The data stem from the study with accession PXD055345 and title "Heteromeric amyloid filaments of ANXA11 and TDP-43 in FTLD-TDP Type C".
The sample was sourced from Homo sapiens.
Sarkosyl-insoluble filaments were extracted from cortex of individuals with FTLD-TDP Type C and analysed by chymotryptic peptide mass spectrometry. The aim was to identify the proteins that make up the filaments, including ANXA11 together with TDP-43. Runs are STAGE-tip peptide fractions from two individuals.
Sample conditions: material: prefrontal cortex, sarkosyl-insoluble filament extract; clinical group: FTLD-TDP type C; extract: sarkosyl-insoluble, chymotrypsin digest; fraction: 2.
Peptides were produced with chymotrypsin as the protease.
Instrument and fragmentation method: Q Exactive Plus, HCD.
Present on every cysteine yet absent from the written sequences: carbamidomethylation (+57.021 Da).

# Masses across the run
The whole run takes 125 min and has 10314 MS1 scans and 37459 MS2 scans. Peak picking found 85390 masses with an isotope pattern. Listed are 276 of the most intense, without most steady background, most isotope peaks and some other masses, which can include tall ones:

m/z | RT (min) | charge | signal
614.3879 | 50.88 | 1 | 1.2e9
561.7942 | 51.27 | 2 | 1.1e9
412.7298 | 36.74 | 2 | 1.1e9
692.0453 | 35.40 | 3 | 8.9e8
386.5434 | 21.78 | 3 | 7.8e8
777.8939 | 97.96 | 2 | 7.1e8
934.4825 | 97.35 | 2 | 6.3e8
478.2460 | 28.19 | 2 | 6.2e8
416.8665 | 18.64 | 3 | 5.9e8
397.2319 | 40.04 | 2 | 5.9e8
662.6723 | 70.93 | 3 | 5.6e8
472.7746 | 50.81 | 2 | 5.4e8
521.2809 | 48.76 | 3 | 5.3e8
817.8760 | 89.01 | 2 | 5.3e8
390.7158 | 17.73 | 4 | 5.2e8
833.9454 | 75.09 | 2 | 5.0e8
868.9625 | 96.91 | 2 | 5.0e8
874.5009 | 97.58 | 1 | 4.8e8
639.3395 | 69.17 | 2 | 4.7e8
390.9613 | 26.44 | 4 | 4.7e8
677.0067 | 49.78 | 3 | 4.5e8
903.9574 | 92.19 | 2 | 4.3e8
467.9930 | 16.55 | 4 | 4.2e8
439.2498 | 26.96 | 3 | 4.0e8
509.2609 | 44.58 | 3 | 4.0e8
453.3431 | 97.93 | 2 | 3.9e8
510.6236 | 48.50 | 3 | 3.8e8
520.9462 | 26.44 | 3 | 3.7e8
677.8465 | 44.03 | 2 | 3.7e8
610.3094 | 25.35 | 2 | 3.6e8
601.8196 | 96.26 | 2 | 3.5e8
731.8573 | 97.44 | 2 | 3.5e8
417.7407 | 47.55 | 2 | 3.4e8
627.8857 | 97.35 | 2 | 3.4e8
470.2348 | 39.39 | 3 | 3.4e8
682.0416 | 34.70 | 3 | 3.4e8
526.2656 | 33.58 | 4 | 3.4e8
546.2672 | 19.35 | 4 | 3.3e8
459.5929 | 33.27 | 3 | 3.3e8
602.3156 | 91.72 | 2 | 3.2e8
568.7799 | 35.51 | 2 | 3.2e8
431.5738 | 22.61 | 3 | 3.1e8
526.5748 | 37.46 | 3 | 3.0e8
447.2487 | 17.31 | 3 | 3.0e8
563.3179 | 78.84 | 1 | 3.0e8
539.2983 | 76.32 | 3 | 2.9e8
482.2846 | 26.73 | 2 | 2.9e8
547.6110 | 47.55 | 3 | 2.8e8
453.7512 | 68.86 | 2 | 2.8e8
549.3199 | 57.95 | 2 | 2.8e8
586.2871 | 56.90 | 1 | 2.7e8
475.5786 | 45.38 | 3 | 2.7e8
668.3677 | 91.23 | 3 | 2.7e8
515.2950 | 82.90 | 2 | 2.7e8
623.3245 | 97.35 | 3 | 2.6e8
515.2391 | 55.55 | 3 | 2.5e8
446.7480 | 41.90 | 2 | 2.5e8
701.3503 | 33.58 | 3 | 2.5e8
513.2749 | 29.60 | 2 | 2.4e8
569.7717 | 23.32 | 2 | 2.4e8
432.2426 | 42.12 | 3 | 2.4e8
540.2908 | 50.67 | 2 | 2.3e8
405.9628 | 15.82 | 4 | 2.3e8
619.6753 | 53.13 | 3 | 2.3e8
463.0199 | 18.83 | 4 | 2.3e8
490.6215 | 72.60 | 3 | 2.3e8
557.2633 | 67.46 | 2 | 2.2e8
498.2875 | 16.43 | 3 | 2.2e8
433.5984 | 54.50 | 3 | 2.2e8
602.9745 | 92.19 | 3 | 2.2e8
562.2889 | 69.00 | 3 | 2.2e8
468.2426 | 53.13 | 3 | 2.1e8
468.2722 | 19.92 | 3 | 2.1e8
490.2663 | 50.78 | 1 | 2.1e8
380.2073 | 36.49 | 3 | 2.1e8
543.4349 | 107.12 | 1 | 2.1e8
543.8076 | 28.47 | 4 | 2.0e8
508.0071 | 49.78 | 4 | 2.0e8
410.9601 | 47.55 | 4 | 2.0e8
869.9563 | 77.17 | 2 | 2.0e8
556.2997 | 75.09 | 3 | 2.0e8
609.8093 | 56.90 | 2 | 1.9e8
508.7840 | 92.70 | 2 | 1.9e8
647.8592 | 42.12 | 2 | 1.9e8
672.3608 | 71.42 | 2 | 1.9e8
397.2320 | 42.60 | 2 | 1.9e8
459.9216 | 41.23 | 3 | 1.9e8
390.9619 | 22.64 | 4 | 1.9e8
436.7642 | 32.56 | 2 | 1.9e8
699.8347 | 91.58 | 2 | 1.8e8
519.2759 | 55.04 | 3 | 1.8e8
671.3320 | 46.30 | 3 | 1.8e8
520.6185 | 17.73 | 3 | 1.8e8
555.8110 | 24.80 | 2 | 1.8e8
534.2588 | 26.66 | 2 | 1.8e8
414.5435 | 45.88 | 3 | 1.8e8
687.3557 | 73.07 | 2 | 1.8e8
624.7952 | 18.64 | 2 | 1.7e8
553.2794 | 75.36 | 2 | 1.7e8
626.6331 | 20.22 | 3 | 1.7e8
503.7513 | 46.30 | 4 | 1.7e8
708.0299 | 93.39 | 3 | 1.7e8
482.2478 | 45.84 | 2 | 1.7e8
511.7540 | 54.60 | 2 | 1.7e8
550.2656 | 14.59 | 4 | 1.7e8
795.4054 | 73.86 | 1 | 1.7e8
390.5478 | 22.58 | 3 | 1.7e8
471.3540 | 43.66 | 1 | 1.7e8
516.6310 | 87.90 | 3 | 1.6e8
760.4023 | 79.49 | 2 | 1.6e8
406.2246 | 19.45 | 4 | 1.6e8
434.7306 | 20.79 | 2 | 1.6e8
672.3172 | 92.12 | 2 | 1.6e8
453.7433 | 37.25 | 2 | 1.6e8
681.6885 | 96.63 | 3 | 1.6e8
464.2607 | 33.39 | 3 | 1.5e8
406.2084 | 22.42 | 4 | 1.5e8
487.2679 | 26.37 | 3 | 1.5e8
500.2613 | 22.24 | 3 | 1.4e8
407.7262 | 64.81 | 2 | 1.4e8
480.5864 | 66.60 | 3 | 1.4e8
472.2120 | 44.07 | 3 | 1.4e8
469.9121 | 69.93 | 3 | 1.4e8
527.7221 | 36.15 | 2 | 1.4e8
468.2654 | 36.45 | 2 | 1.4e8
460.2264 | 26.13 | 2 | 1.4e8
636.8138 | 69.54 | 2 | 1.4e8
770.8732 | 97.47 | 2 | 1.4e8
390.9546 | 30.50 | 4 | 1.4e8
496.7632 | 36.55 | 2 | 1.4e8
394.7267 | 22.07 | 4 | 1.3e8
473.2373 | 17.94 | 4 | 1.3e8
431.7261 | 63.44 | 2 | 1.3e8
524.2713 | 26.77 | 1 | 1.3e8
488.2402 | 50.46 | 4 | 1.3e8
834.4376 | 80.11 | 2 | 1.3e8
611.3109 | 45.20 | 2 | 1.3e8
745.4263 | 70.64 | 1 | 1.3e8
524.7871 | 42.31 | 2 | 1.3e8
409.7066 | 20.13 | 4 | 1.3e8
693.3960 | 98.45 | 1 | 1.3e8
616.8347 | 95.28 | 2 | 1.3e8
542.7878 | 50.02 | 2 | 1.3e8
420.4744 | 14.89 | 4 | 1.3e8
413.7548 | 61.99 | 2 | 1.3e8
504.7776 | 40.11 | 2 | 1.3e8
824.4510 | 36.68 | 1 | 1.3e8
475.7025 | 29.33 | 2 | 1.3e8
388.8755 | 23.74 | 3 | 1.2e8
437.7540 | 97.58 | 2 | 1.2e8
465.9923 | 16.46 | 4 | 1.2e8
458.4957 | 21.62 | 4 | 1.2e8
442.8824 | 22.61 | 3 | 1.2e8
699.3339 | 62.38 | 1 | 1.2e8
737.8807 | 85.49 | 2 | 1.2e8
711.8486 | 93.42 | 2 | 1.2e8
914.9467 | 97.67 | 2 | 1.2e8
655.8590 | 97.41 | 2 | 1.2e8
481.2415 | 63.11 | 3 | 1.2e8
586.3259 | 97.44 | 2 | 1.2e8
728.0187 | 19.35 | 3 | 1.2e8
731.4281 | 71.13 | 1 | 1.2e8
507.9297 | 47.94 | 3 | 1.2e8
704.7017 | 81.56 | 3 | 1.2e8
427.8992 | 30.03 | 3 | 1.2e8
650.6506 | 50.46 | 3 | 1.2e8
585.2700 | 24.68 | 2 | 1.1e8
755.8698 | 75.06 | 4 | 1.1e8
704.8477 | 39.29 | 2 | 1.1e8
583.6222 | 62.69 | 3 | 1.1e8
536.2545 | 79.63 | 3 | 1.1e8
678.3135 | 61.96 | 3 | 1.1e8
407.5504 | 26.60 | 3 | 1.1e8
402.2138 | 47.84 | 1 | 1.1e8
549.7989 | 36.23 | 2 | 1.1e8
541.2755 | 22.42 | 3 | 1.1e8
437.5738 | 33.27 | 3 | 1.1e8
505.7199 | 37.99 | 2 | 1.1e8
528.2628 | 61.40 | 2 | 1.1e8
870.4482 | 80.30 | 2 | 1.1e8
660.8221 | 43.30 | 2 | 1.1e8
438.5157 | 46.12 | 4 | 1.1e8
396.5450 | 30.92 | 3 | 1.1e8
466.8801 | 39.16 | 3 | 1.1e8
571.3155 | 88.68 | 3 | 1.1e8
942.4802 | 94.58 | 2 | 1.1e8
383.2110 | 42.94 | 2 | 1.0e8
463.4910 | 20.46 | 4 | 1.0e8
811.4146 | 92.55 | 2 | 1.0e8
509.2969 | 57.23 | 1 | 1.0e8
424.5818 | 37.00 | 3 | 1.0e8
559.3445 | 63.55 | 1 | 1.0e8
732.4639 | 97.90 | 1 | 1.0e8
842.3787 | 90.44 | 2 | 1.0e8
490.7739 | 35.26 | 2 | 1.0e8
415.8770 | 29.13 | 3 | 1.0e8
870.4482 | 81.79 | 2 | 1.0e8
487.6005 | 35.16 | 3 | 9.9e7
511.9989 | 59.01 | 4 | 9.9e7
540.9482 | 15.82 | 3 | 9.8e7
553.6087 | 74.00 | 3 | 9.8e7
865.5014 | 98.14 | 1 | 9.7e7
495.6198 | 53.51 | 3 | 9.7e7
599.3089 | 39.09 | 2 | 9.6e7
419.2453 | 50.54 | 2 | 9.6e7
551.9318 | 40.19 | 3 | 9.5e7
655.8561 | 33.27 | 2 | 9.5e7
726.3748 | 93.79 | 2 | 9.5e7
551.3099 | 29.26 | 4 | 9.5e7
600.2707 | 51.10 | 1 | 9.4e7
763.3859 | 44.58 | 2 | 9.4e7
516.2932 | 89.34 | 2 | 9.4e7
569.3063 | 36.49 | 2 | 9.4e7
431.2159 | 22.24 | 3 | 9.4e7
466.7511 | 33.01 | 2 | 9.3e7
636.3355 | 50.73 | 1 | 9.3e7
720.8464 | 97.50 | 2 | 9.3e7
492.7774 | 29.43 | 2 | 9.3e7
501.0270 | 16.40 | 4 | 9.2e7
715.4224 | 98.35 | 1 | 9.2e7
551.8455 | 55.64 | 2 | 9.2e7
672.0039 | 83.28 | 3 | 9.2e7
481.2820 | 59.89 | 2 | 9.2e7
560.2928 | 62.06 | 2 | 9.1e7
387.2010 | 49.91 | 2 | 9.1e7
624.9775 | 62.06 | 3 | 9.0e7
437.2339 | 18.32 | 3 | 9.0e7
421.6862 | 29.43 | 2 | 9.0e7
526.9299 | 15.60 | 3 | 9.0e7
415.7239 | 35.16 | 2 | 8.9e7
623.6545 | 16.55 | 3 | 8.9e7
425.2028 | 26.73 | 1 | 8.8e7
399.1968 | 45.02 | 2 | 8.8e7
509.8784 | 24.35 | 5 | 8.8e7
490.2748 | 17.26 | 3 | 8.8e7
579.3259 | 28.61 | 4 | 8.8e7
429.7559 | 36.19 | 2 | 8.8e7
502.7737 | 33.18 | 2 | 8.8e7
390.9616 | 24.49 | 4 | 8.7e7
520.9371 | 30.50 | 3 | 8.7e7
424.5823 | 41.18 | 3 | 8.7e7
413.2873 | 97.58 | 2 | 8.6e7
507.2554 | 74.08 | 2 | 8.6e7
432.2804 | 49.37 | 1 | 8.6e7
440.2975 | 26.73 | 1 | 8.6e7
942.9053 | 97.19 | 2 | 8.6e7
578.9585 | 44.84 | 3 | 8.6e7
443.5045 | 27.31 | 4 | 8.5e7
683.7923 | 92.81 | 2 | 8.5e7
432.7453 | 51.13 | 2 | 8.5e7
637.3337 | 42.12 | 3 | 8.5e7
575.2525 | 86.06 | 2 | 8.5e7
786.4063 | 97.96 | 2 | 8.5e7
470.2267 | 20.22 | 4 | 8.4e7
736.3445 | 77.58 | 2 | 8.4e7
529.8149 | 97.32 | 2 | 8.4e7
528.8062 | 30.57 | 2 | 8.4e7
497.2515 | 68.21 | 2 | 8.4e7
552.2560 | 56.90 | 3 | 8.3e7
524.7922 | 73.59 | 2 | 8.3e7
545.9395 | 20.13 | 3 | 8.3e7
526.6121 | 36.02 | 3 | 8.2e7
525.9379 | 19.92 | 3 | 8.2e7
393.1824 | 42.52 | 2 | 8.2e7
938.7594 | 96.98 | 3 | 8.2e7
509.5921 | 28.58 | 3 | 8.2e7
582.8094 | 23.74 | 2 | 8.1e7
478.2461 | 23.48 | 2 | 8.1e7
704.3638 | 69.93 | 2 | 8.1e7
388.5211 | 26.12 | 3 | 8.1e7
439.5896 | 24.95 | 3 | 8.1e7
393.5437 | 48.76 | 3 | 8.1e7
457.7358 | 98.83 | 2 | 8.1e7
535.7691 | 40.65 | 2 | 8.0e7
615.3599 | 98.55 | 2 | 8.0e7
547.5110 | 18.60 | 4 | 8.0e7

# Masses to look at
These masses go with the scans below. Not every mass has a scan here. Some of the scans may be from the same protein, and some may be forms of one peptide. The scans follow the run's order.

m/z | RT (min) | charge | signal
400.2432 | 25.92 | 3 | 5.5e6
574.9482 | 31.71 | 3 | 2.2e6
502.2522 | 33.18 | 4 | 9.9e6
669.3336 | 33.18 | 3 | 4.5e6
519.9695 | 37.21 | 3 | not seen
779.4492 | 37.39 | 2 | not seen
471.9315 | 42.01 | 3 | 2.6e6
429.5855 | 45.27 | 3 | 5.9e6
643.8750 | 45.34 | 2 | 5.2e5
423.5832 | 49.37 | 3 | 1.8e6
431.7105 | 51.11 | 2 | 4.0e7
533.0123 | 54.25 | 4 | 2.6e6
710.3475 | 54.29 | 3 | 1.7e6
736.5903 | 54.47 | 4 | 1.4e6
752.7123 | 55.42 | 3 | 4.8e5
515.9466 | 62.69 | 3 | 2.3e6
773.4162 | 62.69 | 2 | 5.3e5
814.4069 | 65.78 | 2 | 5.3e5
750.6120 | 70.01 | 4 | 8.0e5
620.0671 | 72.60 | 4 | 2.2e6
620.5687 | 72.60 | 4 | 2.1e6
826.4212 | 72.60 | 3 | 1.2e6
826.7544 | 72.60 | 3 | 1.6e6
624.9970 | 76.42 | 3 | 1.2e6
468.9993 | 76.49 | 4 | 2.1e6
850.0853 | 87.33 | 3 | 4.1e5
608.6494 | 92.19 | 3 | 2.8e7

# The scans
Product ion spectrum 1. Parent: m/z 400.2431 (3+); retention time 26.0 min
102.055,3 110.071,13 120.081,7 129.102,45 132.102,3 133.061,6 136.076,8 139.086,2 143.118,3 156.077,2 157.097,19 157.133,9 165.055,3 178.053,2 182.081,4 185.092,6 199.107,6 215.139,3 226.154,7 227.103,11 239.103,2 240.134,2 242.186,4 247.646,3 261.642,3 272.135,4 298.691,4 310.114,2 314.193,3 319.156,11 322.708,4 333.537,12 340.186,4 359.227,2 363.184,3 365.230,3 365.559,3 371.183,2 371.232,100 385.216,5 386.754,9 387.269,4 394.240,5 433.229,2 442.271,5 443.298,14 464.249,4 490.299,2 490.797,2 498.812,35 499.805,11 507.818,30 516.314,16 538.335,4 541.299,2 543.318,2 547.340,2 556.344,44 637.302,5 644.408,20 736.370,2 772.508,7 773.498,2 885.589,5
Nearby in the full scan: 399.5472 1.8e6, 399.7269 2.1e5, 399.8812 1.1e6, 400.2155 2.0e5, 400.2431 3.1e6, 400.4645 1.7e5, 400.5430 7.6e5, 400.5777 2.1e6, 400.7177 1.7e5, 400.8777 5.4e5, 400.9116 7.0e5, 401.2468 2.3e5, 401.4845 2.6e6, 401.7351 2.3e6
Assignment: SPELKKERVL
Confidence: firm, 99%
Close rivals: none
Fragment ions: 102.06 is imm E; 132.10 is y1; 157.10 is a2; 185.09 is b2; 314.19 is y5-NH3 2+; 322.71 is y5 2+; 340.19 is PEL internal; 371.23 is y9 3+; 385.22 is ERV internal; 386.75 is y6 2+; 387.27 is y3; 394.24 is p-H2O 3+; 443.30 is y7 2+; 498.81 is y8-H2O 2+; 507.82 is y8 2+; 516.31 is y4; 547.34 is y9-H2O 2+; 556.34 is y9 2+; 644.41 is y5; 772.51 is y6; 885.59 is y7

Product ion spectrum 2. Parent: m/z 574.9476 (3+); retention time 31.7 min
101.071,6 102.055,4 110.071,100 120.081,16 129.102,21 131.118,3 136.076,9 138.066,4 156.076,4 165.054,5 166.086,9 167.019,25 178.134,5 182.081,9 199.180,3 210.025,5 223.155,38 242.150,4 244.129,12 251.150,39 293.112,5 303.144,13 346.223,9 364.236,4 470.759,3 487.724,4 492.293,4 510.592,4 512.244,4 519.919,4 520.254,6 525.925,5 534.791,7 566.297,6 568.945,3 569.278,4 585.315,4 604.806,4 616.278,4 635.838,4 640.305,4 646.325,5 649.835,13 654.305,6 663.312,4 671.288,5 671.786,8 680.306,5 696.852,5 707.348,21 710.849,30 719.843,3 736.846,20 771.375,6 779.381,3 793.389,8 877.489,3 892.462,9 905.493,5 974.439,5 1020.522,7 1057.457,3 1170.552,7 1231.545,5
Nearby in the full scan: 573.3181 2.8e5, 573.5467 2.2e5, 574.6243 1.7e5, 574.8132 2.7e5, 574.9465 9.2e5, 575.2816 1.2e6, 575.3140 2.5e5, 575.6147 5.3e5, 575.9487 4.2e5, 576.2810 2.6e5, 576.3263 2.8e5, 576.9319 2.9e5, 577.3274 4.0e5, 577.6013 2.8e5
Assignment: HLLQQESGNRGAEHF
Confidence: firm, 99%
Close rivals: none
Fragment ions: 101.07 is imm Q; 102.06 is imm E; 110.07 is imm H; 120.08 is imm F; 166.09 is y1; 223.16 is a2; 242.15 is LQ internal; 251.15 is b2; 303.14 is y2; 346.22 is b3-H2O; 364.24 is b3; 487.72 is y9 2+; 492.29 is b4; 568.95 is p-H2O 3+; 569.28 is p-NH3 3+; 616.28 is y11 2+; 646.33 is b12 2+; 671.79 is y12-NH3 2+; 680.31 is y12 2+; 710.85 is b13 2+; 736.85 is y13 2+; 779.38 is b14 2+; 793.39 is y14 2+; 974.44 is y9; 1231.55 is y11

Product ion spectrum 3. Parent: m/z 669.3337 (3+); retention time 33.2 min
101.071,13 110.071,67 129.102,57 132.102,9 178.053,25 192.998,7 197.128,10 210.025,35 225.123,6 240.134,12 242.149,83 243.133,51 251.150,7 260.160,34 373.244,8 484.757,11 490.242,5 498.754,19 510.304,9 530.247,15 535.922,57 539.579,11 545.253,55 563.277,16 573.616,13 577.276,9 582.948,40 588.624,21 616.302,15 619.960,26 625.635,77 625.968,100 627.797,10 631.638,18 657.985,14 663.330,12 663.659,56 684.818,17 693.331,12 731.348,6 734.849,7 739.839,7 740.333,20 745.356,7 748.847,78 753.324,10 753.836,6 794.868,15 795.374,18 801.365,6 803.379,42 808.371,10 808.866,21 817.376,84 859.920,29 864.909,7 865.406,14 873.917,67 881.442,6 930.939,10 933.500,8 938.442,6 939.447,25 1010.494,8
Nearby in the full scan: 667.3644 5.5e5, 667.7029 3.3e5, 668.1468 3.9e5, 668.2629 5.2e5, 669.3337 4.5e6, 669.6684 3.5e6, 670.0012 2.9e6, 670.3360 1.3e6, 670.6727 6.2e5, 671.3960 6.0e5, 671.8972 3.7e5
Assignment: KEQMRVSHEENQHLQL
Confidence: firm, 99%
Close rivals: none
Fragment ions: 101.07 is imm Q; 110.07 is imm H; 132.10 is y1; 240.13 is b2-H2O; 242.15 is y2-H2O; 243.13 is y2-NH3; 251.15 is HL internal; 260.16 is y2; 373.24 is y3; 490.24 is b8-NH3 2+; 498.75 is b8 2+; 510.30 is y4; 563.28 is b9 2+; 627.80 is b10 2+; 663.33 is p-H2O 3+; 663.66 is p-NH3 3+; 684.82 is b11 2+; 739.84 is b12-H2O 2+; 740.33 is b12-NH3 2+; 748.85 is b12 2+; 808.37 is b13-H2O 2+; 808.87 is b13-NH3 2+; 817.38 is b13 2+; 864.91 is b14-H2O 2+; 865.41 is b14-NH3 2+; 873.92 is b14 2+; 881.44 is y7; 930.94 is y15-NH3 2+; 939.45 is y15 2+; 1010.49 is y8

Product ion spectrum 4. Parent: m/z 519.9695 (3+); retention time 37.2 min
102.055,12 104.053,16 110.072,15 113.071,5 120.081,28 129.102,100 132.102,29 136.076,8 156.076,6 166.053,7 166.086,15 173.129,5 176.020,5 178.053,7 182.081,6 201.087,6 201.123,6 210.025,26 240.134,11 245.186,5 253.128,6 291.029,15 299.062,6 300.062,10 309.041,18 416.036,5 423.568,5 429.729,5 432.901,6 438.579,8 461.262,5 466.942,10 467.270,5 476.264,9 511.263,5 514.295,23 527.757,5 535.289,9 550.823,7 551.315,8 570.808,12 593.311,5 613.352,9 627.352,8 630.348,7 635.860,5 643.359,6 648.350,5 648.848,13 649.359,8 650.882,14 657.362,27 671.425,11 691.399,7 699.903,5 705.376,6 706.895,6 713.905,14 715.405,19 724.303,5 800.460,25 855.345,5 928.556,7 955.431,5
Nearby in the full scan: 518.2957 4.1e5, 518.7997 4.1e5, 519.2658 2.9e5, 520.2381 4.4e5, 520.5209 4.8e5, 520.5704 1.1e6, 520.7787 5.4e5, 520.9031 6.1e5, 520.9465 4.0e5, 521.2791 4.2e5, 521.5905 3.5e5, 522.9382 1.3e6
Assignment: KESLTAKEQRAAIL
Confidence: firm, 99%
Close rivals: none
Fragment ions: 102.06 is imm E; 132.10 is y1; 240.13 is b2-H2O; 245.19 is y2; 514.30 is p-NH3 3+; 550.82 is y10 2+; 630.35 is b6; 648.35 is b12-H2O 2+; 648.85 is b12-NH3 2+; 650.88 is y12 2+; 657.36 is b12 2+; 671.43 is y6; 706.90 is y13-NH3 2+; 713.91 is b13 2+; 715.41 is y13 2+; 800.46 is y7; 928.56 is y8

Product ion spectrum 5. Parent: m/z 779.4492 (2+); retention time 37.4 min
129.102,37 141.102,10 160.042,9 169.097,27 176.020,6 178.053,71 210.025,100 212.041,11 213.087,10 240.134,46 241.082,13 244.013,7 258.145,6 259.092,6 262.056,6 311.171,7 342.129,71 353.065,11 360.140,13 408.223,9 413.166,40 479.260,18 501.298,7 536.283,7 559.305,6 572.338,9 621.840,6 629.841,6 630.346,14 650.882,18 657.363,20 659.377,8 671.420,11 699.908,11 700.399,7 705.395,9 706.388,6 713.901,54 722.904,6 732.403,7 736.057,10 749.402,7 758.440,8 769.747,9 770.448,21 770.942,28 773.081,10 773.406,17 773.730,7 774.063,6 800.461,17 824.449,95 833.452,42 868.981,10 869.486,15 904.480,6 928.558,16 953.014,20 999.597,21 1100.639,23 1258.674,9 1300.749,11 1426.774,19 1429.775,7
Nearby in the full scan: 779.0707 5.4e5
The same neutral mass as scan 4, at another charge and at about the same time. Recurring here: that scan's b6, b12 2+, b13 2+, y6, y7, y8 and y12 2+.
Assignment: KESLTAKEQRAAIL
Confidence: firm, 99%
Close rivals: none
Fragment ions: 240.13 is b2-H2O; 258.15 is b2; 559.31 is b5; 621.84 is b11 2+; 630.35 is b6; 650.88 is y12 2+; 657.36 is b12 2+; 671.42 is y6; 705.40 is b13-NH3 2+; 706.39 is y13-H2O 2+; 713.90 is b13 2+; 758.44 is b7; 770.45 is p-H2O 2+; 770.94 is p-NH3 2+; 800.46 is y7; 869.49 is b8-H2O; 928.56 is y8; 999.60 is y9; 1100.64 is y10; 1300.75 is y12; 1426.77 is b13; 1429.78 is y13

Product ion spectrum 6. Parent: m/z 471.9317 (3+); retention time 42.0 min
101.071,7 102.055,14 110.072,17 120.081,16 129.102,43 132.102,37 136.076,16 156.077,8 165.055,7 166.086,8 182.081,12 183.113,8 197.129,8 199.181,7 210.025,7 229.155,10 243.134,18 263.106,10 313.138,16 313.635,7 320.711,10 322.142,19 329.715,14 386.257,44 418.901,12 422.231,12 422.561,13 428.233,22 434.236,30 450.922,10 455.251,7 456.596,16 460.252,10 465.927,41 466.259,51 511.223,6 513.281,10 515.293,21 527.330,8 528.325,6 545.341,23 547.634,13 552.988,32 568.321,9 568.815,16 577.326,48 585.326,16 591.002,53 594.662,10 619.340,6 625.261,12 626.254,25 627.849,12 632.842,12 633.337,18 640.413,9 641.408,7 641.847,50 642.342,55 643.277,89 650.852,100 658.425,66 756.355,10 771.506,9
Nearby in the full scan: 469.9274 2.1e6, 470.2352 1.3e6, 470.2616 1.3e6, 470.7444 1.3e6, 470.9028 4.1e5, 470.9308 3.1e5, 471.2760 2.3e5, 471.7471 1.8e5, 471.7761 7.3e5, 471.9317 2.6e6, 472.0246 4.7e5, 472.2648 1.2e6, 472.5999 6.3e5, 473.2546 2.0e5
Assignment: QRENDLLRKEL
Confidence: firm, 99%
Close rivals: none
Fragment ions: 101.07 is a1; 102.06 is imm E; 132.10 is y1; 243.13 is y2-H2O; 313.14 is b5-H2O 2+; 320.71 is y5-H2O 2+; 322.14 is b5 2+; 329.72 is y5 2+; 386.26 is y6 2+; 465.93 is p-H2O 3+; 466.26 is p-NH3 3+; 511.22 is b4-NH3; 513.28 is b8 2+; 527.33 is y4-H2O; 545.34 is y4; 568.32 is b9-H2O 2+; 568.82 is b9-NH3 2+; 577.33 is b9 2+; 625.26 is b5-H2O; 626.25 is b5-NH3; 632.84 is b10-H2O 2+; 633.34 is b10-NH3 2+; 640.41 is y5-H2O; 641.85 is b10 2+; 643.28 is b5; 658.43 is y5; 756.36 is b6; 771.51 is y6

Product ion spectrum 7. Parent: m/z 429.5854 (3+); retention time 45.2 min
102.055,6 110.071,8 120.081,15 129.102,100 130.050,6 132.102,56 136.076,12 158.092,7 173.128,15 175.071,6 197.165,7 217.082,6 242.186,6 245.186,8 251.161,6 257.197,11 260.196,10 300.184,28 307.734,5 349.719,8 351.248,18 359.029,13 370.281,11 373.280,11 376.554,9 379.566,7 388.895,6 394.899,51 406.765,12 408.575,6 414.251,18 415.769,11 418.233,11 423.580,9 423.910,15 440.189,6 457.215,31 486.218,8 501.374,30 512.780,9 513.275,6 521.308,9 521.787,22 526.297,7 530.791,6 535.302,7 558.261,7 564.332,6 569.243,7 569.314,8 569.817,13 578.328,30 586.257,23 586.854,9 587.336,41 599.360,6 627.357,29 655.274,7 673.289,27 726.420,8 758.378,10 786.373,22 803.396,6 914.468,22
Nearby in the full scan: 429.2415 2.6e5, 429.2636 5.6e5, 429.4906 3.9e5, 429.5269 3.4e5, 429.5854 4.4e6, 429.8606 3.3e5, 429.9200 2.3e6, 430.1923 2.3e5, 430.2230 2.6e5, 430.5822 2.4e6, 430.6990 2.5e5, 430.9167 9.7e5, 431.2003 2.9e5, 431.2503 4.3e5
Assignment: NARDESIKKLL
Confidence: firm, 99%
Close rivals: none
Fragment ions: 102.06 is imm E; 132.10 is y1; 158.09 is a2; 217.08 is ES internal; 242.19 is IK internal; 245.19 is y2; 257.20 is KK internal; 307.73 is y5 2+; 351.25 is y6 2+; 370.28 is IKK internal; 373.28 is y3; 406.77 is y7-H2O 2+; 415.77 is y7 2+; 423.58 is p-H2O 3+; 423.91 is p-NH3 3+; 440.19 is b4-NH3; 457.22 is b4; 501.37 is y4; 512.78 is b9-H2O 2+; 513.28 is b9-NH3 2+; 521.79 is b9 2+; 558.26 is a5; 569.82 is b10-NH3 2+; 578.33 is b10 2+; 586.26 is b5; 586.85 is y10 2+; 655.27 is b6-H2O; 673.29 is b6; 758.38 is a7; 786.37 is b7; 914.47 is b8

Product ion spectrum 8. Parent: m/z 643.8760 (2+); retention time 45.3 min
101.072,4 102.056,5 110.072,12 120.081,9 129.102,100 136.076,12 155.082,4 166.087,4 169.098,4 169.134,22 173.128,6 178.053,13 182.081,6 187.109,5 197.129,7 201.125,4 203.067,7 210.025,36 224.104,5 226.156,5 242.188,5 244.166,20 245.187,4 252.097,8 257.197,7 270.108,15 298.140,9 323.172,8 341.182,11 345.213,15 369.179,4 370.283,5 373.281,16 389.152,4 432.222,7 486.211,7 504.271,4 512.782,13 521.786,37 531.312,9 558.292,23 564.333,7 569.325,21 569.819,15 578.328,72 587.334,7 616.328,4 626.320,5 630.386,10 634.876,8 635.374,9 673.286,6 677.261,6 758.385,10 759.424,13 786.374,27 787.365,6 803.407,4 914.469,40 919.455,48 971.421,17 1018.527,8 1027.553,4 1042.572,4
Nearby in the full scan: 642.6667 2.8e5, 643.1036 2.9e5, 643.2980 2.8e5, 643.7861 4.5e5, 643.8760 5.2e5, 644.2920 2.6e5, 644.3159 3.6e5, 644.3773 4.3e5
Same neutral mass as scan 7, in a different charge state and at about the same time. Shared peaks include scan 7's b6, b7, b8, b9 2+, b10 2+, y2 and y3.
Assignment: NARDESIKKLL
Confidence: good, 95%
Close rivals: none
Fragment ions: 102.06 is imm E; 245.19 is y2; 370.28 is IKK internal; 373.28 is y3; 512.78 is b9-H2O 2+; 521.79 is b9 2+; 569.33 is b10-H2O 2+; 569.82 is b10-NH3 2+; 578.33 is b10 2+; 634.88 is p-H2O 2+; 635.37 is p-H2O 2+ iso1; 673.29 is b6; 786.37 is b7; 914.47 is b8; 1042.57 is b9

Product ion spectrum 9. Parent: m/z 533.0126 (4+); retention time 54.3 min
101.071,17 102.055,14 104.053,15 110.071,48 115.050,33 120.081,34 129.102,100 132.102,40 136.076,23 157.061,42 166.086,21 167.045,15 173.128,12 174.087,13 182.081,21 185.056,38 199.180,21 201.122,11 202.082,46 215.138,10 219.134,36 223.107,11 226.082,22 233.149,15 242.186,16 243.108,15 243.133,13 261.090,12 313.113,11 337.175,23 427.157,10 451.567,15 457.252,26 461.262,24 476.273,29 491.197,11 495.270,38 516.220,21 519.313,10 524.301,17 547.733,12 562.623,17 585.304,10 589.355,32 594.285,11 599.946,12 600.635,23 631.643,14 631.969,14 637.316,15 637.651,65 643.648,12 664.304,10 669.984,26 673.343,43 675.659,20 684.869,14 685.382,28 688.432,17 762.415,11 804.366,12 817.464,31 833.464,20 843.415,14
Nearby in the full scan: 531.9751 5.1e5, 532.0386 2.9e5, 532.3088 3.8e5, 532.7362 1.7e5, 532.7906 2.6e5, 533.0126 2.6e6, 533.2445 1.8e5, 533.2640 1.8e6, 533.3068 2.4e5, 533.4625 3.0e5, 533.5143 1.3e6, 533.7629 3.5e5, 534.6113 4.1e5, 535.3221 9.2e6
Assignment: SNQNSDCKQHIEVLKESL
Confidence: firm, 99%
Close rivals: none
Fragment ions: 101.07 is imm Q; 102.06 is imm E; 110.07 is imm H; 132.10 is y1; 174.09 is a2; 185.06 is b2-NH3; 201.12 is y2-H2O; 202.08 is b2; 219.13 is y2; 313.11 is b3-NH3; 427.16 is b4-NH3; 476.27 is y4; 495.27 is y12 3+; 562.62 is y14 3+; 589.36 is y5; 600.64 is y15 3+; 688.43 is y6; 817.46 is y7

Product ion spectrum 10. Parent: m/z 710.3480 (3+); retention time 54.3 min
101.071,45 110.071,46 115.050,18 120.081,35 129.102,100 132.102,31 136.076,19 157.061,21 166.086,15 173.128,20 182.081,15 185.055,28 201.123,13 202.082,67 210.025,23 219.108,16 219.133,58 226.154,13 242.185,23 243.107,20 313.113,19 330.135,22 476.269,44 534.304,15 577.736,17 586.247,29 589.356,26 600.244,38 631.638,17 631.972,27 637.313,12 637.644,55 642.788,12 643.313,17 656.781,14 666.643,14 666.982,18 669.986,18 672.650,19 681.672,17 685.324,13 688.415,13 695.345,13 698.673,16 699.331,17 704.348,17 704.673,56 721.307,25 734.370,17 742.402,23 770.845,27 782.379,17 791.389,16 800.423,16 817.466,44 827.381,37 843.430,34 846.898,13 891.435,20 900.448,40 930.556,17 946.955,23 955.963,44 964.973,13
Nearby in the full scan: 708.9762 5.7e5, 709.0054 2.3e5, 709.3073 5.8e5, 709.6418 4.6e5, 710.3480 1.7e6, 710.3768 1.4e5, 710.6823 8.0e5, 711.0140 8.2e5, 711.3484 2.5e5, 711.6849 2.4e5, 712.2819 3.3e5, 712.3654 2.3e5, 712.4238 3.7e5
Same neutral mass as scan 9, in a different charge state and at about the same time. Recurring here: that scan's b2, y1, y2, y4, y5 and y7.
Assignment: SNQNSDCKQHIEVLKESL
Confidence: firm, 99%
Close rivals: none
Fragment ions: 101.07 is imm Q; 110.07 is imm H; 132.10 is y1; 185.06 is b2-NH3; 201.12 is y2-H2O; 202.08 is b2; 219.13 is y2; 242.19 is LK internal; 243.11 is NQ internal; 313.11 is b3-NH3; 330.14 is b3; 476.27 is y4; 534.30 is y9 2+; 589.36 is y5; 600.24 is b10 2+; 656.78 is b11 2+; 688.42 is y6; 704.35 is p-H2O 3+; 704.67 is p-NH3 3+; 721.31 is b12 2+; 742.40 is y12 2+; 770.85 is b13 2+; 791.39 is y13-NH3 2+; 817.47 is y7; 827.38 is b14 2+; 843.43 is y14 2+; 891.44 is b15 2+; 900.45 is y15 2+; 930.56 is y8; 946.96 is b16-H2O 2+; 955.96 is b16 2+

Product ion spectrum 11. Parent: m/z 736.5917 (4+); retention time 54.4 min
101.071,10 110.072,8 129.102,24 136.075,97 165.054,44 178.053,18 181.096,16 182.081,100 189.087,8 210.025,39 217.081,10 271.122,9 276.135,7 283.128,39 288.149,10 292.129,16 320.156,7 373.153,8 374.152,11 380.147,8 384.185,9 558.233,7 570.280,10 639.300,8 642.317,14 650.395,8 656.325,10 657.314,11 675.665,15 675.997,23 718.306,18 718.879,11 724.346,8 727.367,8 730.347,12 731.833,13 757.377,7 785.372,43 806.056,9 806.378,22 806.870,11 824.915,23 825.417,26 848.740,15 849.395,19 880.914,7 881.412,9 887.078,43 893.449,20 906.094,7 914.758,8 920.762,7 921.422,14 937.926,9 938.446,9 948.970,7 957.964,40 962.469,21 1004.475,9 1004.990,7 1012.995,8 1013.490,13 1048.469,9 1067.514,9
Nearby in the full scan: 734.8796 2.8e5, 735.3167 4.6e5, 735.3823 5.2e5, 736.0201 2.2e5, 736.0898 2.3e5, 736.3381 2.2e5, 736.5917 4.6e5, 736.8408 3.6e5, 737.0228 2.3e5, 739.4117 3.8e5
Assignment: unknown

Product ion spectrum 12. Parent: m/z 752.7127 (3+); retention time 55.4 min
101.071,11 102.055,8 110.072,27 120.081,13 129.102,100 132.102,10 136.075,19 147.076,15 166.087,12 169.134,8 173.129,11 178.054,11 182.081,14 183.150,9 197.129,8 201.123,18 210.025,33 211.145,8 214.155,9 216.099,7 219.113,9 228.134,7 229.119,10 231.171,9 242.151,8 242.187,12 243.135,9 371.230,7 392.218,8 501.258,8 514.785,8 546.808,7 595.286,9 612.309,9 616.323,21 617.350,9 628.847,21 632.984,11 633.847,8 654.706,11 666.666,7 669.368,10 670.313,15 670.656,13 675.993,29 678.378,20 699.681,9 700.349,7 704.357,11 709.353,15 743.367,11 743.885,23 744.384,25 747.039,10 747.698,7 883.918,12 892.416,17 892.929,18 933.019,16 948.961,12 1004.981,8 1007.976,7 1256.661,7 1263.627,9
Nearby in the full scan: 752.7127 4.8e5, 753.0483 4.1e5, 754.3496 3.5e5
Assignment: KLETLSNQNSDCKQHIEVL
Confidence: good, 90%
Close rivals: none
Fragment ions: 101.07 is imm Q; 102.06 is imm E; 110.07 is imm H; 132.10 is y1; 231.17 is y2; 242.19 is b2; 371.23 is b3; 747.04 is p-NH3 3+; 883.92 is b15-NH3 2+; 892.42 is b15 2+; 892.93 is y15 2+; 948.96 is b16 2+; 1004.98 is b17-NH3 2+; 1007.98 is y17 2+

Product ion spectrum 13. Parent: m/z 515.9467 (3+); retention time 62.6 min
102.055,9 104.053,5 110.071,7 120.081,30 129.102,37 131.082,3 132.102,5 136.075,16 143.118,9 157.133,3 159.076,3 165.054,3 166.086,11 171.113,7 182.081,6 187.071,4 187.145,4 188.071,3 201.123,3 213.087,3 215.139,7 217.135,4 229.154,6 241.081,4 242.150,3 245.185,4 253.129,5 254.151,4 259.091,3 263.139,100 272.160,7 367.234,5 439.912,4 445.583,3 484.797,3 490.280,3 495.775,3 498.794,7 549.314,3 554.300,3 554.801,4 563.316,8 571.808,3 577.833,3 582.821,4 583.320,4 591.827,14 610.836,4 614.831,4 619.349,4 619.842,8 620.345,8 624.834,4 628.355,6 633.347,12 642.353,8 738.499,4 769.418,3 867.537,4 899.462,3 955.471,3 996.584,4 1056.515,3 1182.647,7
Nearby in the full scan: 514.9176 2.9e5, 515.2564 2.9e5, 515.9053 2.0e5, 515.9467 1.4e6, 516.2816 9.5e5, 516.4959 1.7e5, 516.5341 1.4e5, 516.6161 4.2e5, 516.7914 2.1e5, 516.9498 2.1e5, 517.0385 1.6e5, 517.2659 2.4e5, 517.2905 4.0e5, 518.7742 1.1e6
Assignment: KVIRLQEEEGTPF
Confidence: firm, 99%
Close rivals: none
Fragment ions: 102.06 is imm E; 120.08 is imm F; 131.08 is GT-CO internal; 159.08 is GT internal; 166.09 is y1; 187.07 is EG internal; 241.08 is EE-H2O internal; 242.15 is LQ internal; 259.09 is EE internal; 263.14 is y2; 490.28 is b8-NH3 2+; 498.79 is b8 2+; 554.80 is b9-NH3 2+; 563.32 is b9 2+; 582.82 is b10-H2O 2+; 583.32 is b10-H2O 2+ iso1; 591.83 is b10 2+; 633.35 is b11-H2O 2+; 642.35 is b11 2+; 738.50 is b6; 867.54 is b7; 996.58 is b8; 1182.65 is b10

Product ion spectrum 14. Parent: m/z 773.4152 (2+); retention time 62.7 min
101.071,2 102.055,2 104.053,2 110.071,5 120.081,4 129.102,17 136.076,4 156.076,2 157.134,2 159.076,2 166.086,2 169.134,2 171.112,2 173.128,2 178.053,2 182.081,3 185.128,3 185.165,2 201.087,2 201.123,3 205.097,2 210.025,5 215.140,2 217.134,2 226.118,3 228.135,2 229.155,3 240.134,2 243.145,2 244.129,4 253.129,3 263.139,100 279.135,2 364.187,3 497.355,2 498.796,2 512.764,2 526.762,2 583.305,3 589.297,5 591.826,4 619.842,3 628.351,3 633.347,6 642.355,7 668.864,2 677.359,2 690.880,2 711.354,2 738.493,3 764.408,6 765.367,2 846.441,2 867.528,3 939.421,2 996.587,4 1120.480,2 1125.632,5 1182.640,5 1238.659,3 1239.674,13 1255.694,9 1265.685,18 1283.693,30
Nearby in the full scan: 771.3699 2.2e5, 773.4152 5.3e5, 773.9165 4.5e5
Same neutral mass as scan 13, in a different charge state and at about the same time. Recurring here: that scan's b7, b8, b8 2+, b10, b10 2+, b11 2+, y1 and y2.
Assignment: KVIRLQEEEGTPF
Confidence: firm, 99%
Close rivals: none
Fragment ions: 101.07 is imm Q; 102.06 is imm E; 120.08 is imm F; 159.08 is GT internal; 166.09 is y1; 263.14 is y2; 364.19 is y3; 497.36 is b4; 498.80 is b8 2+; 583.31 is b10-NH3 2+; 591.83 is b10 2+; 633.35 is b11-H2O 2+; 642.36 is b11 2+; 690.88 is b12 2+; 738.49 is b6; 764.41 is p-H2O 2+; 867.53 is b7; 996.59 is b8; 1125.63 is b9; 1182.64 is b10; 1255.69 is a11; 1265.69 is b11-H2O; 1283.69 is b11

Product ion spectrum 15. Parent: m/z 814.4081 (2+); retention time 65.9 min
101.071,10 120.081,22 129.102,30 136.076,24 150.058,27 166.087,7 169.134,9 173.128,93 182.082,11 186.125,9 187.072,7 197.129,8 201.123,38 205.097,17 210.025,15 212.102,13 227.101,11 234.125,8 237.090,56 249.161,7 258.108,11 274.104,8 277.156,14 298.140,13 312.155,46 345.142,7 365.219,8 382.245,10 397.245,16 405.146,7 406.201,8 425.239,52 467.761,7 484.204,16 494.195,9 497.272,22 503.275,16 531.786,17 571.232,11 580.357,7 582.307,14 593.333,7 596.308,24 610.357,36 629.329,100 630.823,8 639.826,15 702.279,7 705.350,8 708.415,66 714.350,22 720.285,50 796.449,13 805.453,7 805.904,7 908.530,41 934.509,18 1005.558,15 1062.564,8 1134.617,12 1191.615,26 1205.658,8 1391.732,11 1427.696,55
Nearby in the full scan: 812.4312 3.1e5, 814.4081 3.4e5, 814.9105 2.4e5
Assignment: TVPNVRLQPEAGESM
Confidence: good, 90%
Close rivals: none
Fragment ions: 101.07 is imm Q; 150.06 is y1; 173.13 is a2; 201.12 is b2; 237.09 is y2; 258.11 is EAG internal; 274.10 is GES internal; 298.14 is PEA internal; 345.14 is AGES internal; 405.15 is y4-H2O; 484.20 is PEAGE internal; 494.20 is y5; 571.23 is PEAGES internal; 580.36 is PNVRL internal; 702.28 is y7-H2O; 705.35 is y13-H2O 2+; 708.42 is PNVRLQ internal; 714.35 is y13 2+; 720.29 is y7; 805.90 is p-NH3 2+; 908.53 is b8; 1134.62 is b10; 1205.66 is b11; 1391.73 is b13; 1427.70 is y13

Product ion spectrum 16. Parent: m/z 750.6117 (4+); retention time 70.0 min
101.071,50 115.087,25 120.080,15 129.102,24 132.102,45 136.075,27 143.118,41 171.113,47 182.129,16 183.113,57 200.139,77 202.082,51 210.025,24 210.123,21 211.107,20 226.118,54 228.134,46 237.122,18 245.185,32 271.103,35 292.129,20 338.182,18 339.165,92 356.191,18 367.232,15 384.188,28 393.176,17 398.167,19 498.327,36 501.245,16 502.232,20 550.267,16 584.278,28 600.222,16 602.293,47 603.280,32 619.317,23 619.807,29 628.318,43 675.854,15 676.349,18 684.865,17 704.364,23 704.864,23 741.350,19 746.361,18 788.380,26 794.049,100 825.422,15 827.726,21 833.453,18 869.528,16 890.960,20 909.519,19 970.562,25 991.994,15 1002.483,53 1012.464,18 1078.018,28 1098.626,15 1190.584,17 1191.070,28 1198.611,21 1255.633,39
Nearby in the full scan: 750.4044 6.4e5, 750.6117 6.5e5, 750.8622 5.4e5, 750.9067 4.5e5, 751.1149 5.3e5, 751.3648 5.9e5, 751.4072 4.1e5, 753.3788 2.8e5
Assignment: QVQYTPQGDSDN(+0.98)GKENQTVHKNLDGLL
Confidence: fair, 80%
Close rivals: something unlisted - speculative, 20%
Fragment ions: 101.07 is a1; 132.10 is y1; 136.08 is imm Y; 143.12 is GL-CO internal; 171.11 is GL internal; 200.14 is a2; 210.12 is b2-H2O; 211.11 is b2-NH3; 226.12 is PQ internal; 228.13 is b2; 245.19 is y2; 292.13 is QY internal; 338.18 is b3-H2O; 339.17 is b3-NH3; 356.19 is b3; 384.19 is TPQG internal; 393.18 is QYT internal; 398.17 is PQGD internal; 501.25 is b4-H2O; 502.23 is b4-NH3; 600.22 is PQGDSD internal; 602.29 is b5-H2O; 603.28 is b5-NH3; 746.36 is p-NH3 4+; 794.05 is y22 3+; 827.73 is y23 3+; 833.45 is y15 2+; 890.96 is y16 2+; 909.52 is y8; 991.99 is y18 2+; 1078.02 is y20 2+; 1190.58 is y22 2+

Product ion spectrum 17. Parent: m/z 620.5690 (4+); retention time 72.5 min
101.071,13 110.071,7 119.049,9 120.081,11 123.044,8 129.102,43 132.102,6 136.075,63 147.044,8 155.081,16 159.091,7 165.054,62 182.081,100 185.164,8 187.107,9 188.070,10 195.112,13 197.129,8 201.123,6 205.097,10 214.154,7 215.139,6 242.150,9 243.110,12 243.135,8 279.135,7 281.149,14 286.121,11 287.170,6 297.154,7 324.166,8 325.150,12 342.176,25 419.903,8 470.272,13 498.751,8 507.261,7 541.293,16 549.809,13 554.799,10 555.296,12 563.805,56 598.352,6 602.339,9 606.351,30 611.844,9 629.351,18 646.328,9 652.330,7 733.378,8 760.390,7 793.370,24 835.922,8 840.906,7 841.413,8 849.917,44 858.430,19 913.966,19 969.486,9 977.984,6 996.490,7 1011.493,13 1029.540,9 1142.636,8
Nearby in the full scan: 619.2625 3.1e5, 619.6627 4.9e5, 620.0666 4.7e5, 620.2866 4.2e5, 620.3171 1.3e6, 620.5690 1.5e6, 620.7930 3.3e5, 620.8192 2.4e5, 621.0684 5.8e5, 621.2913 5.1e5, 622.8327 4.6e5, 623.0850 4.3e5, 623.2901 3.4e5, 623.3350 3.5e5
Assignment: KANGVLNTEDREEEIKQIEVY selected as M+2
Confidence: good, 90%
Close rivals: none
Fragment ions: 101.07 is imm Q; 136.08 is imm Y; 182.08 is y1; 243.11 is ANG internal; 281.15 is y2; 297.15 is b3-NH3; 342.18 is ANGV internal; 470.27 is b5; 652.33 is b17 3+; 793.37 is b14 2+; 840.91 is b15-H2O 2+; 841.41 is b15-H2O 2+ iso1; 849.92 is b15 2+; 913.97 is b16 2+; 969.49 is b17-NH3 2+; 977.98 is b17 2+

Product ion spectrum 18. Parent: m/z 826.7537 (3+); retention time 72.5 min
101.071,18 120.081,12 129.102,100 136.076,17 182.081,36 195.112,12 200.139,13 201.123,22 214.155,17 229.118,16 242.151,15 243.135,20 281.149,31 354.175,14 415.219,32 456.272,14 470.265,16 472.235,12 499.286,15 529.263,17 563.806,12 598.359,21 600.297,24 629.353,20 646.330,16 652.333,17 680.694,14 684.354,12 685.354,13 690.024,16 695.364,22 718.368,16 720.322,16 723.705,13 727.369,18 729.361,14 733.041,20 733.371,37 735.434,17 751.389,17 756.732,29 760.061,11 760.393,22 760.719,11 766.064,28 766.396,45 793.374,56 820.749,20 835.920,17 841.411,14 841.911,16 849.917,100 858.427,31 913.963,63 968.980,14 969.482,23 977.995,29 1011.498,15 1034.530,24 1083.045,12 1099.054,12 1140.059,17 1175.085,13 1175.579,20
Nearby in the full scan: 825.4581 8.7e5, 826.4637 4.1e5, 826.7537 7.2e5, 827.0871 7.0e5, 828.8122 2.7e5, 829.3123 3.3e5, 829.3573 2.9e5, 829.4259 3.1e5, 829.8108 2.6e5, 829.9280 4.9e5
Assignment: KANGVLNTEDREEEIKQIEVY selected as M+1
Confidence: firm, 99%
Close rivals: none
Fragment ions: 101.07 is imm Q; 136.08 is imm Y; 182.08 is y1; 200.14 is b2; 281.15 is y2; 354.18 is b4-NH3; 499.29 is EIKQ internal; 718.37 is y11 2+; 793.37 is b14 2+; 820.75 is p-NH3 3+; 841.41 is b15-NH3 2+; 841.91 is b15-NH3 2+ iso1; 849.92 is b15 2+; 913.96 is b16 2+; 968.98 is b17-H2O 2+; 969.48 is b17-NH3 2+; 978.00 is b17 2+; 1034.53 is b18 2+; 1099.05 is b19 2+; 1175.09 is y20 2+; 1175.58 is y20 2+ iso1

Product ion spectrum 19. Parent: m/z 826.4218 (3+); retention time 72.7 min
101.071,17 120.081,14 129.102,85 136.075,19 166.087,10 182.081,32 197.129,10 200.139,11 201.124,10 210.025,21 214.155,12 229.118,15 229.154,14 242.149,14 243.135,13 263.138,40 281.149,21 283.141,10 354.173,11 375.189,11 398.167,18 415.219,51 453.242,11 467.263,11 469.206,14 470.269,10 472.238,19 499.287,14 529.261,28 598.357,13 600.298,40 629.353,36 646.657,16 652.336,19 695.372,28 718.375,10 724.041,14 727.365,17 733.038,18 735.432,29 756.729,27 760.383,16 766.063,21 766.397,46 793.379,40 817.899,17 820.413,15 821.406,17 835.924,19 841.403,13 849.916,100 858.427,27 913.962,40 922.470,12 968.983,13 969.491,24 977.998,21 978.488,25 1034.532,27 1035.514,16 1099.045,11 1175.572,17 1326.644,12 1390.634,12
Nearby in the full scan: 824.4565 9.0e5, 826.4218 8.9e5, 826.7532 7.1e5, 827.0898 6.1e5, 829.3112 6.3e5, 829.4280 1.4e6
Assignment: KANGVLNTEDREEEIKQIEVY
Confidence: firm, 99%
Close rivals: none
Fragment ions: 101.07 is imm Q; 136.08 is imm Y; 182.08 is y1; 200.14 is b2; 263.14 is y2-H2O; 281.15 is y2; 354.17 is b4-NH3; 453.24 is b5-NH3; 470.27 is b5; 499.29 is EIKQ internal; 718.38 is y11 2+; 793.38 is b14 2+; 820.41 is p-H2O 3+; 841.40 is b15-NH3 2+; 849.92 is b15 2+; 913.96 is b16 2+; 968.98 is b17-H2O 2+; 969.49 is b17-NH3 2+; 978.00 is b17 2+; 1034.53 is b18 2+; 1099.05 is b19 2+

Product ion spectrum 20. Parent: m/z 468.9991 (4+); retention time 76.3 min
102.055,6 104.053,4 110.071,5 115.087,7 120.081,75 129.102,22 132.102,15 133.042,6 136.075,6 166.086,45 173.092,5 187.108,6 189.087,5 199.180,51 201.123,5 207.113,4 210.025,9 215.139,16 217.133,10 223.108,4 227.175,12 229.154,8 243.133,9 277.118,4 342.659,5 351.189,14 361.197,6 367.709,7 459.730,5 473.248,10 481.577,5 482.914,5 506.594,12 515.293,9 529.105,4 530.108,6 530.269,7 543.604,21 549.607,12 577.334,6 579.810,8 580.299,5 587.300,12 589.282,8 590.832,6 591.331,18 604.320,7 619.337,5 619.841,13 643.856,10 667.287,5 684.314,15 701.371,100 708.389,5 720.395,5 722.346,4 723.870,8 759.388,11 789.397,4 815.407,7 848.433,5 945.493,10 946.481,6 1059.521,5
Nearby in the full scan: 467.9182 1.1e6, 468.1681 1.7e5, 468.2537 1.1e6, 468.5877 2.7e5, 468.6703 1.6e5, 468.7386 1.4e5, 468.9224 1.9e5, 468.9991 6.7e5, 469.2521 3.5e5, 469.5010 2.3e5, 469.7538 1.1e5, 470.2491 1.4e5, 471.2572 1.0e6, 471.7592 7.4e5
Assignment: LLEACKVNPFPKDRW
Confidence: firm, 99%
Close rivals: none
Fragment ions: 102.06 is imm E; 120.08 is imm F; 133.04 is imm C(cam); 199.18 is a2; 215.14 is LE-CO internal; 227.18 is b2; 243.13 is LE internal; 351.19 is y5 2+; 361.20 is y2; 473.25 is y7 2+; 482.91 is y11 3+; 506.59 is y12 3+; 530.27 is y8 2+; 549.61 is y13 3+; 579.81 is y9 2+; 587.30 is y14 3+; 604.32 is y4; 643.86 is y10 2+; 701.37 is y5; 723.87 is y11 2+; 759.39 is y12 2+; 815.41 is y13-NH3 2+; 848.43 is y6; 945.49 is y7; 1059.52 is y8

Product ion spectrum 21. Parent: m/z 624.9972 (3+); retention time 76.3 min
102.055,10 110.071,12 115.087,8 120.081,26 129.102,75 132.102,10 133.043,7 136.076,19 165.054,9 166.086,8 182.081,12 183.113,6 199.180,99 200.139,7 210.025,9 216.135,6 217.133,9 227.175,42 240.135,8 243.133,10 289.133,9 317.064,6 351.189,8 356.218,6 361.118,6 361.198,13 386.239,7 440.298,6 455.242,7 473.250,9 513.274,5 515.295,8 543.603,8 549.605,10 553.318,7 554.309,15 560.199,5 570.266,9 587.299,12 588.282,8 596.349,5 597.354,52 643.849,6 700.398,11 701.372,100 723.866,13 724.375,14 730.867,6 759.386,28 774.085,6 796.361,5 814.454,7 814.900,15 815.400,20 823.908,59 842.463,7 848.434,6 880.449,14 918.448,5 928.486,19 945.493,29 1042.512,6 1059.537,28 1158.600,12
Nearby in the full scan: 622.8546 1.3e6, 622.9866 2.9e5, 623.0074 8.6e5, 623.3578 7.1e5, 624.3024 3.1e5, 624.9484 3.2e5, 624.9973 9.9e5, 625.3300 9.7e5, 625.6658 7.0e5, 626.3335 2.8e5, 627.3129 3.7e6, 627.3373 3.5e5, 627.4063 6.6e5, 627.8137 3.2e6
Same neutral mass as scan 20, in a different charge state and at about the same time. Shared peaks include scan 20's y7, y7 2+, y8, y10 2+, y11 2+, y12 2+, y13 3+ and y14 3+.
Assignment: LLEACKVNPFPKDRW
Confidence: firm, 99%
Close rivals: none
Fragment ions: 102.06 is imm E; 120.08 is imm F; 133.04 is imm C(cam); 199.18 is a2; 227.18 is b2; 243.13 is LE internal; 289.13 is CK internal; 351.19 is y5 2+; 356.22 is b3; 361.12 is EAC internal; 361.20 is y2; 473.25 is y7 2+; 513.27 is b9 2+; 549.61 is y13 3+; 587.30 is y14 3+; 643.85 is y10 2+; 701.37 is y5; 723.87 is y11 2+; 724.38 is y11 2+ iso1; 759.39 is y12 2+; 814.45 is b7; 814.90 is y13-H2O 2+; 815.40 is y13-NH3 2+; 823.91 is y13 2+; 848.43 is y6; 880.45 is y14 2+; 928.49 is b8; 945.49 is y7; 1042.51 is y8-NH3; 1059.54 is y8; 1158.60 is y9

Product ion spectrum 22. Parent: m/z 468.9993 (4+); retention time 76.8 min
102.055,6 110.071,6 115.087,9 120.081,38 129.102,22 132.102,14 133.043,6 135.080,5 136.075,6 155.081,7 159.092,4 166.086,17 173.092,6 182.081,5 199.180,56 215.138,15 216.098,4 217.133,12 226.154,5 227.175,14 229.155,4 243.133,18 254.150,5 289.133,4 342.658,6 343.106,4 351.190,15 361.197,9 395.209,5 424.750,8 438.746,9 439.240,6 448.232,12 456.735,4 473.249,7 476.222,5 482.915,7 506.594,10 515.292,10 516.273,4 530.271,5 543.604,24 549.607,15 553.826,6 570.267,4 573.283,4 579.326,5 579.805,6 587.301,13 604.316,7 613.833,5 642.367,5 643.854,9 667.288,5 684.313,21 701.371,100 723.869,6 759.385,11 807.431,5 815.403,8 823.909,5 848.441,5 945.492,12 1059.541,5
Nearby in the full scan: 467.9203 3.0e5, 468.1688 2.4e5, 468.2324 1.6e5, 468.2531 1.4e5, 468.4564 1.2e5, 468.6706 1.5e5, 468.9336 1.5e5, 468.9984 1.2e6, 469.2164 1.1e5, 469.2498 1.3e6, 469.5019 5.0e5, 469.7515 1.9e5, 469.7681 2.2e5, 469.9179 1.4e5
The same precursor as scan 20. Shared peaks include scan 20's y9 2+, y10 2+, y11 2+, y11 3+, y12 2+, y12 3+, y13 3+ and y14 3+.
Assignment: LLEACKVNPFPKDRW
Confidence: firm, 99%
Close rivals: none
Fragment ions: 102.06 is imm E; 120.08 is imm F; 133.04 is imm C(cam); 159.09 is imm W; 199.18 is a2; 215.14 is LE-CO internal; 226.15 is PK internal; 227.18 is b2; 243.13 is LE internal; 289.13 is CK internal; 351.19 is y5 2+; 361.20 is y2; 473.25 is y7 2+; 476.22 is y3; 482.92 is y11 3+; 506.59 is y12 3+; 530.27 is y8 2+; 549.61 is y13 3+; 579.81 is y9 2+; 587.30 is y14 3+; 604.32 is y4; 643.85 is y10 2+; 701.37 is y5; 723.87 is y11 2+; 759.39 is y12 2+; 823.91 is y13 2+; 848.44 is y6; 945.49 is y7; 1059.54 is y8

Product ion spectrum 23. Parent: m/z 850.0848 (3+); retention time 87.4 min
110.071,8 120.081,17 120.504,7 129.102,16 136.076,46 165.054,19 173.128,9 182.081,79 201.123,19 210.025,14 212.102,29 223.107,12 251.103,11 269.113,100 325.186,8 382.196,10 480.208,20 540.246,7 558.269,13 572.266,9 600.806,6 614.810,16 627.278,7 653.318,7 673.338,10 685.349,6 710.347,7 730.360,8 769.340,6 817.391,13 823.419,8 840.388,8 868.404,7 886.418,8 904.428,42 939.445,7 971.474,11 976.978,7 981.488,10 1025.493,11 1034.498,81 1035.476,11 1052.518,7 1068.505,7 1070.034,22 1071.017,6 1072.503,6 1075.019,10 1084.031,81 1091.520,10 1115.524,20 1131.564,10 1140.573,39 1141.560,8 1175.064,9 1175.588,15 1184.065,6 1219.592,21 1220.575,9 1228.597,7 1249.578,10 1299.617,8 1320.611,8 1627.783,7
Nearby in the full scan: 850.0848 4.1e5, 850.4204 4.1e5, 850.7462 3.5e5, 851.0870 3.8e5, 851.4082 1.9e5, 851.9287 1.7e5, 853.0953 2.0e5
Assignment: GGRVTAMGSSPNIASAGLSHTDVLSY
Confidence: good, 90%
Close rivals: none
Fragment ions: 110.07 is imm H; 136.08 is imm Y; 173.13 is VT-CO internal; 182.08 is y1; 201.12 is VT internal; 212.10 is PN internal; 251.10 is y2-H2O; 269.11 is y2; 325.19 is PNI internal; 382.20 is y3; 558.27 is b12 2+; 614.81 is b13 2+; 673.34 is b7; 730.36 is b8; 817.39 is b9; 886.42 is b10-H2O; 904.43 is b10; 976.98 is b21 2+; 1025.49 is b22-H2O 2+; 1034.50 is y9; 1075.02 is b23-H2O 2+; 1084.03 is b23 2+; 1091.52 is y10; 1115.52 is b12; 1131.56 is b24-H2O 2+; 1140.57 is b24 2+; 1175.06 is b25-H2O 2+; 1175.59 is b25-NH3 2+; 1228.60 is b13; 1627.78 is y16-NH3

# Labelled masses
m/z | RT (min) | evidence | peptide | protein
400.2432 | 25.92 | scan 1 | SPELKKERVL | ERC2
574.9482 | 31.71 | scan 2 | HLLQQESGNRGAEHF | ERC2
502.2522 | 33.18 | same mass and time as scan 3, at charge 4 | KEQMRVSHEENQHLQL | ERC2
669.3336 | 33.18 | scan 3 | KEQMRVSHEENQHLQL | ERC2
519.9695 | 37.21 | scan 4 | KESLTAKEQRAAIL | ERC2 (or a close relative)
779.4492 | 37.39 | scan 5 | KESLTAKEQRAAIL | ERC2 (or a close relative)
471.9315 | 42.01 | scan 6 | QRENDLLRKEL | ERC2
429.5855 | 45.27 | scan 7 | NARDESIKKLL | ERC2 (or a close relative)
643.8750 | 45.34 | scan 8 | NARDESIKKLL | ERC2 (or a close relative)
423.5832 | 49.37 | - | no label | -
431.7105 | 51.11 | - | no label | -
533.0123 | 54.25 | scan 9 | SNQNSDCKQHIEVLKESL | ERC2
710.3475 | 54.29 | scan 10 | SNQNSDCKQHIEVLKESL | ERC2
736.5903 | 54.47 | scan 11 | no label | -
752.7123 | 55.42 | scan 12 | KLETLSNQNSDCKQHIEVL | ERC2
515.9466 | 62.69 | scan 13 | KVIRLQEEEGTPF | CDK14
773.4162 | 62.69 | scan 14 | KVIRLQEEEGTPF | CDK14
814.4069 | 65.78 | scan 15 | TVPNVRLQPEAGESM | CDK14
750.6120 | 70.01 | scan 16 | QVQYTPQGDSDN(+0.98)GKENQTVHKNLDGLL (uncertain) | GLS, if the peptide is right
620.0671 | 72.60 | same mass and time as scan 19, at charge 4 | KANGVLNTEDREEEIKQIEVY | ERC2
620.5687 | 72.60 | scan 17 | KANGVLNTEDREEEIKQIEVY selected as M+2 | ERC2
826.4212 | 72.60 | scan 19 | KANGVLNTEDREEEIKQIEVY | ERC2
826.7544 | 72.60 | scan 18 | KANGVLNTEDREEEIKQIEVY selected as M+1 | ERC2
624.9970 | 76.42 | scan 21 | LLEACKVNPFPKDRW | GLS
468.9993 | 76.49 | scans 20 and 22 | LLEACKVNPFPKDRW | GLS
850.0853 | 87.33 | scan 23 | GGRVTAMGSSPNIASAGLSHTDVLSY | ERC2
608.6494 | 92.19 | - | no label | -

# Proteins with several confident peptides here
- Scans 1, 2, 3, 4, 5, 6, 7, 8, 9, 10, 12, 17, 18, 19 and 23: 10 peptides of ERC protein 2 (ERC2, O15083). These scans cover residues 92-117, 158-168, 187-196, 208-223, 240-254, 299-309, 405-425 and 456-488 of its 957 residues. 2 of the peptides could also come from a close relative.
- Scans 13, 14 and 15: 2 peptides of Cyclin-dependent kinase 14 (CDK14, O94921). These scans cover residues 164-176 and 437-451 of its 469 residues.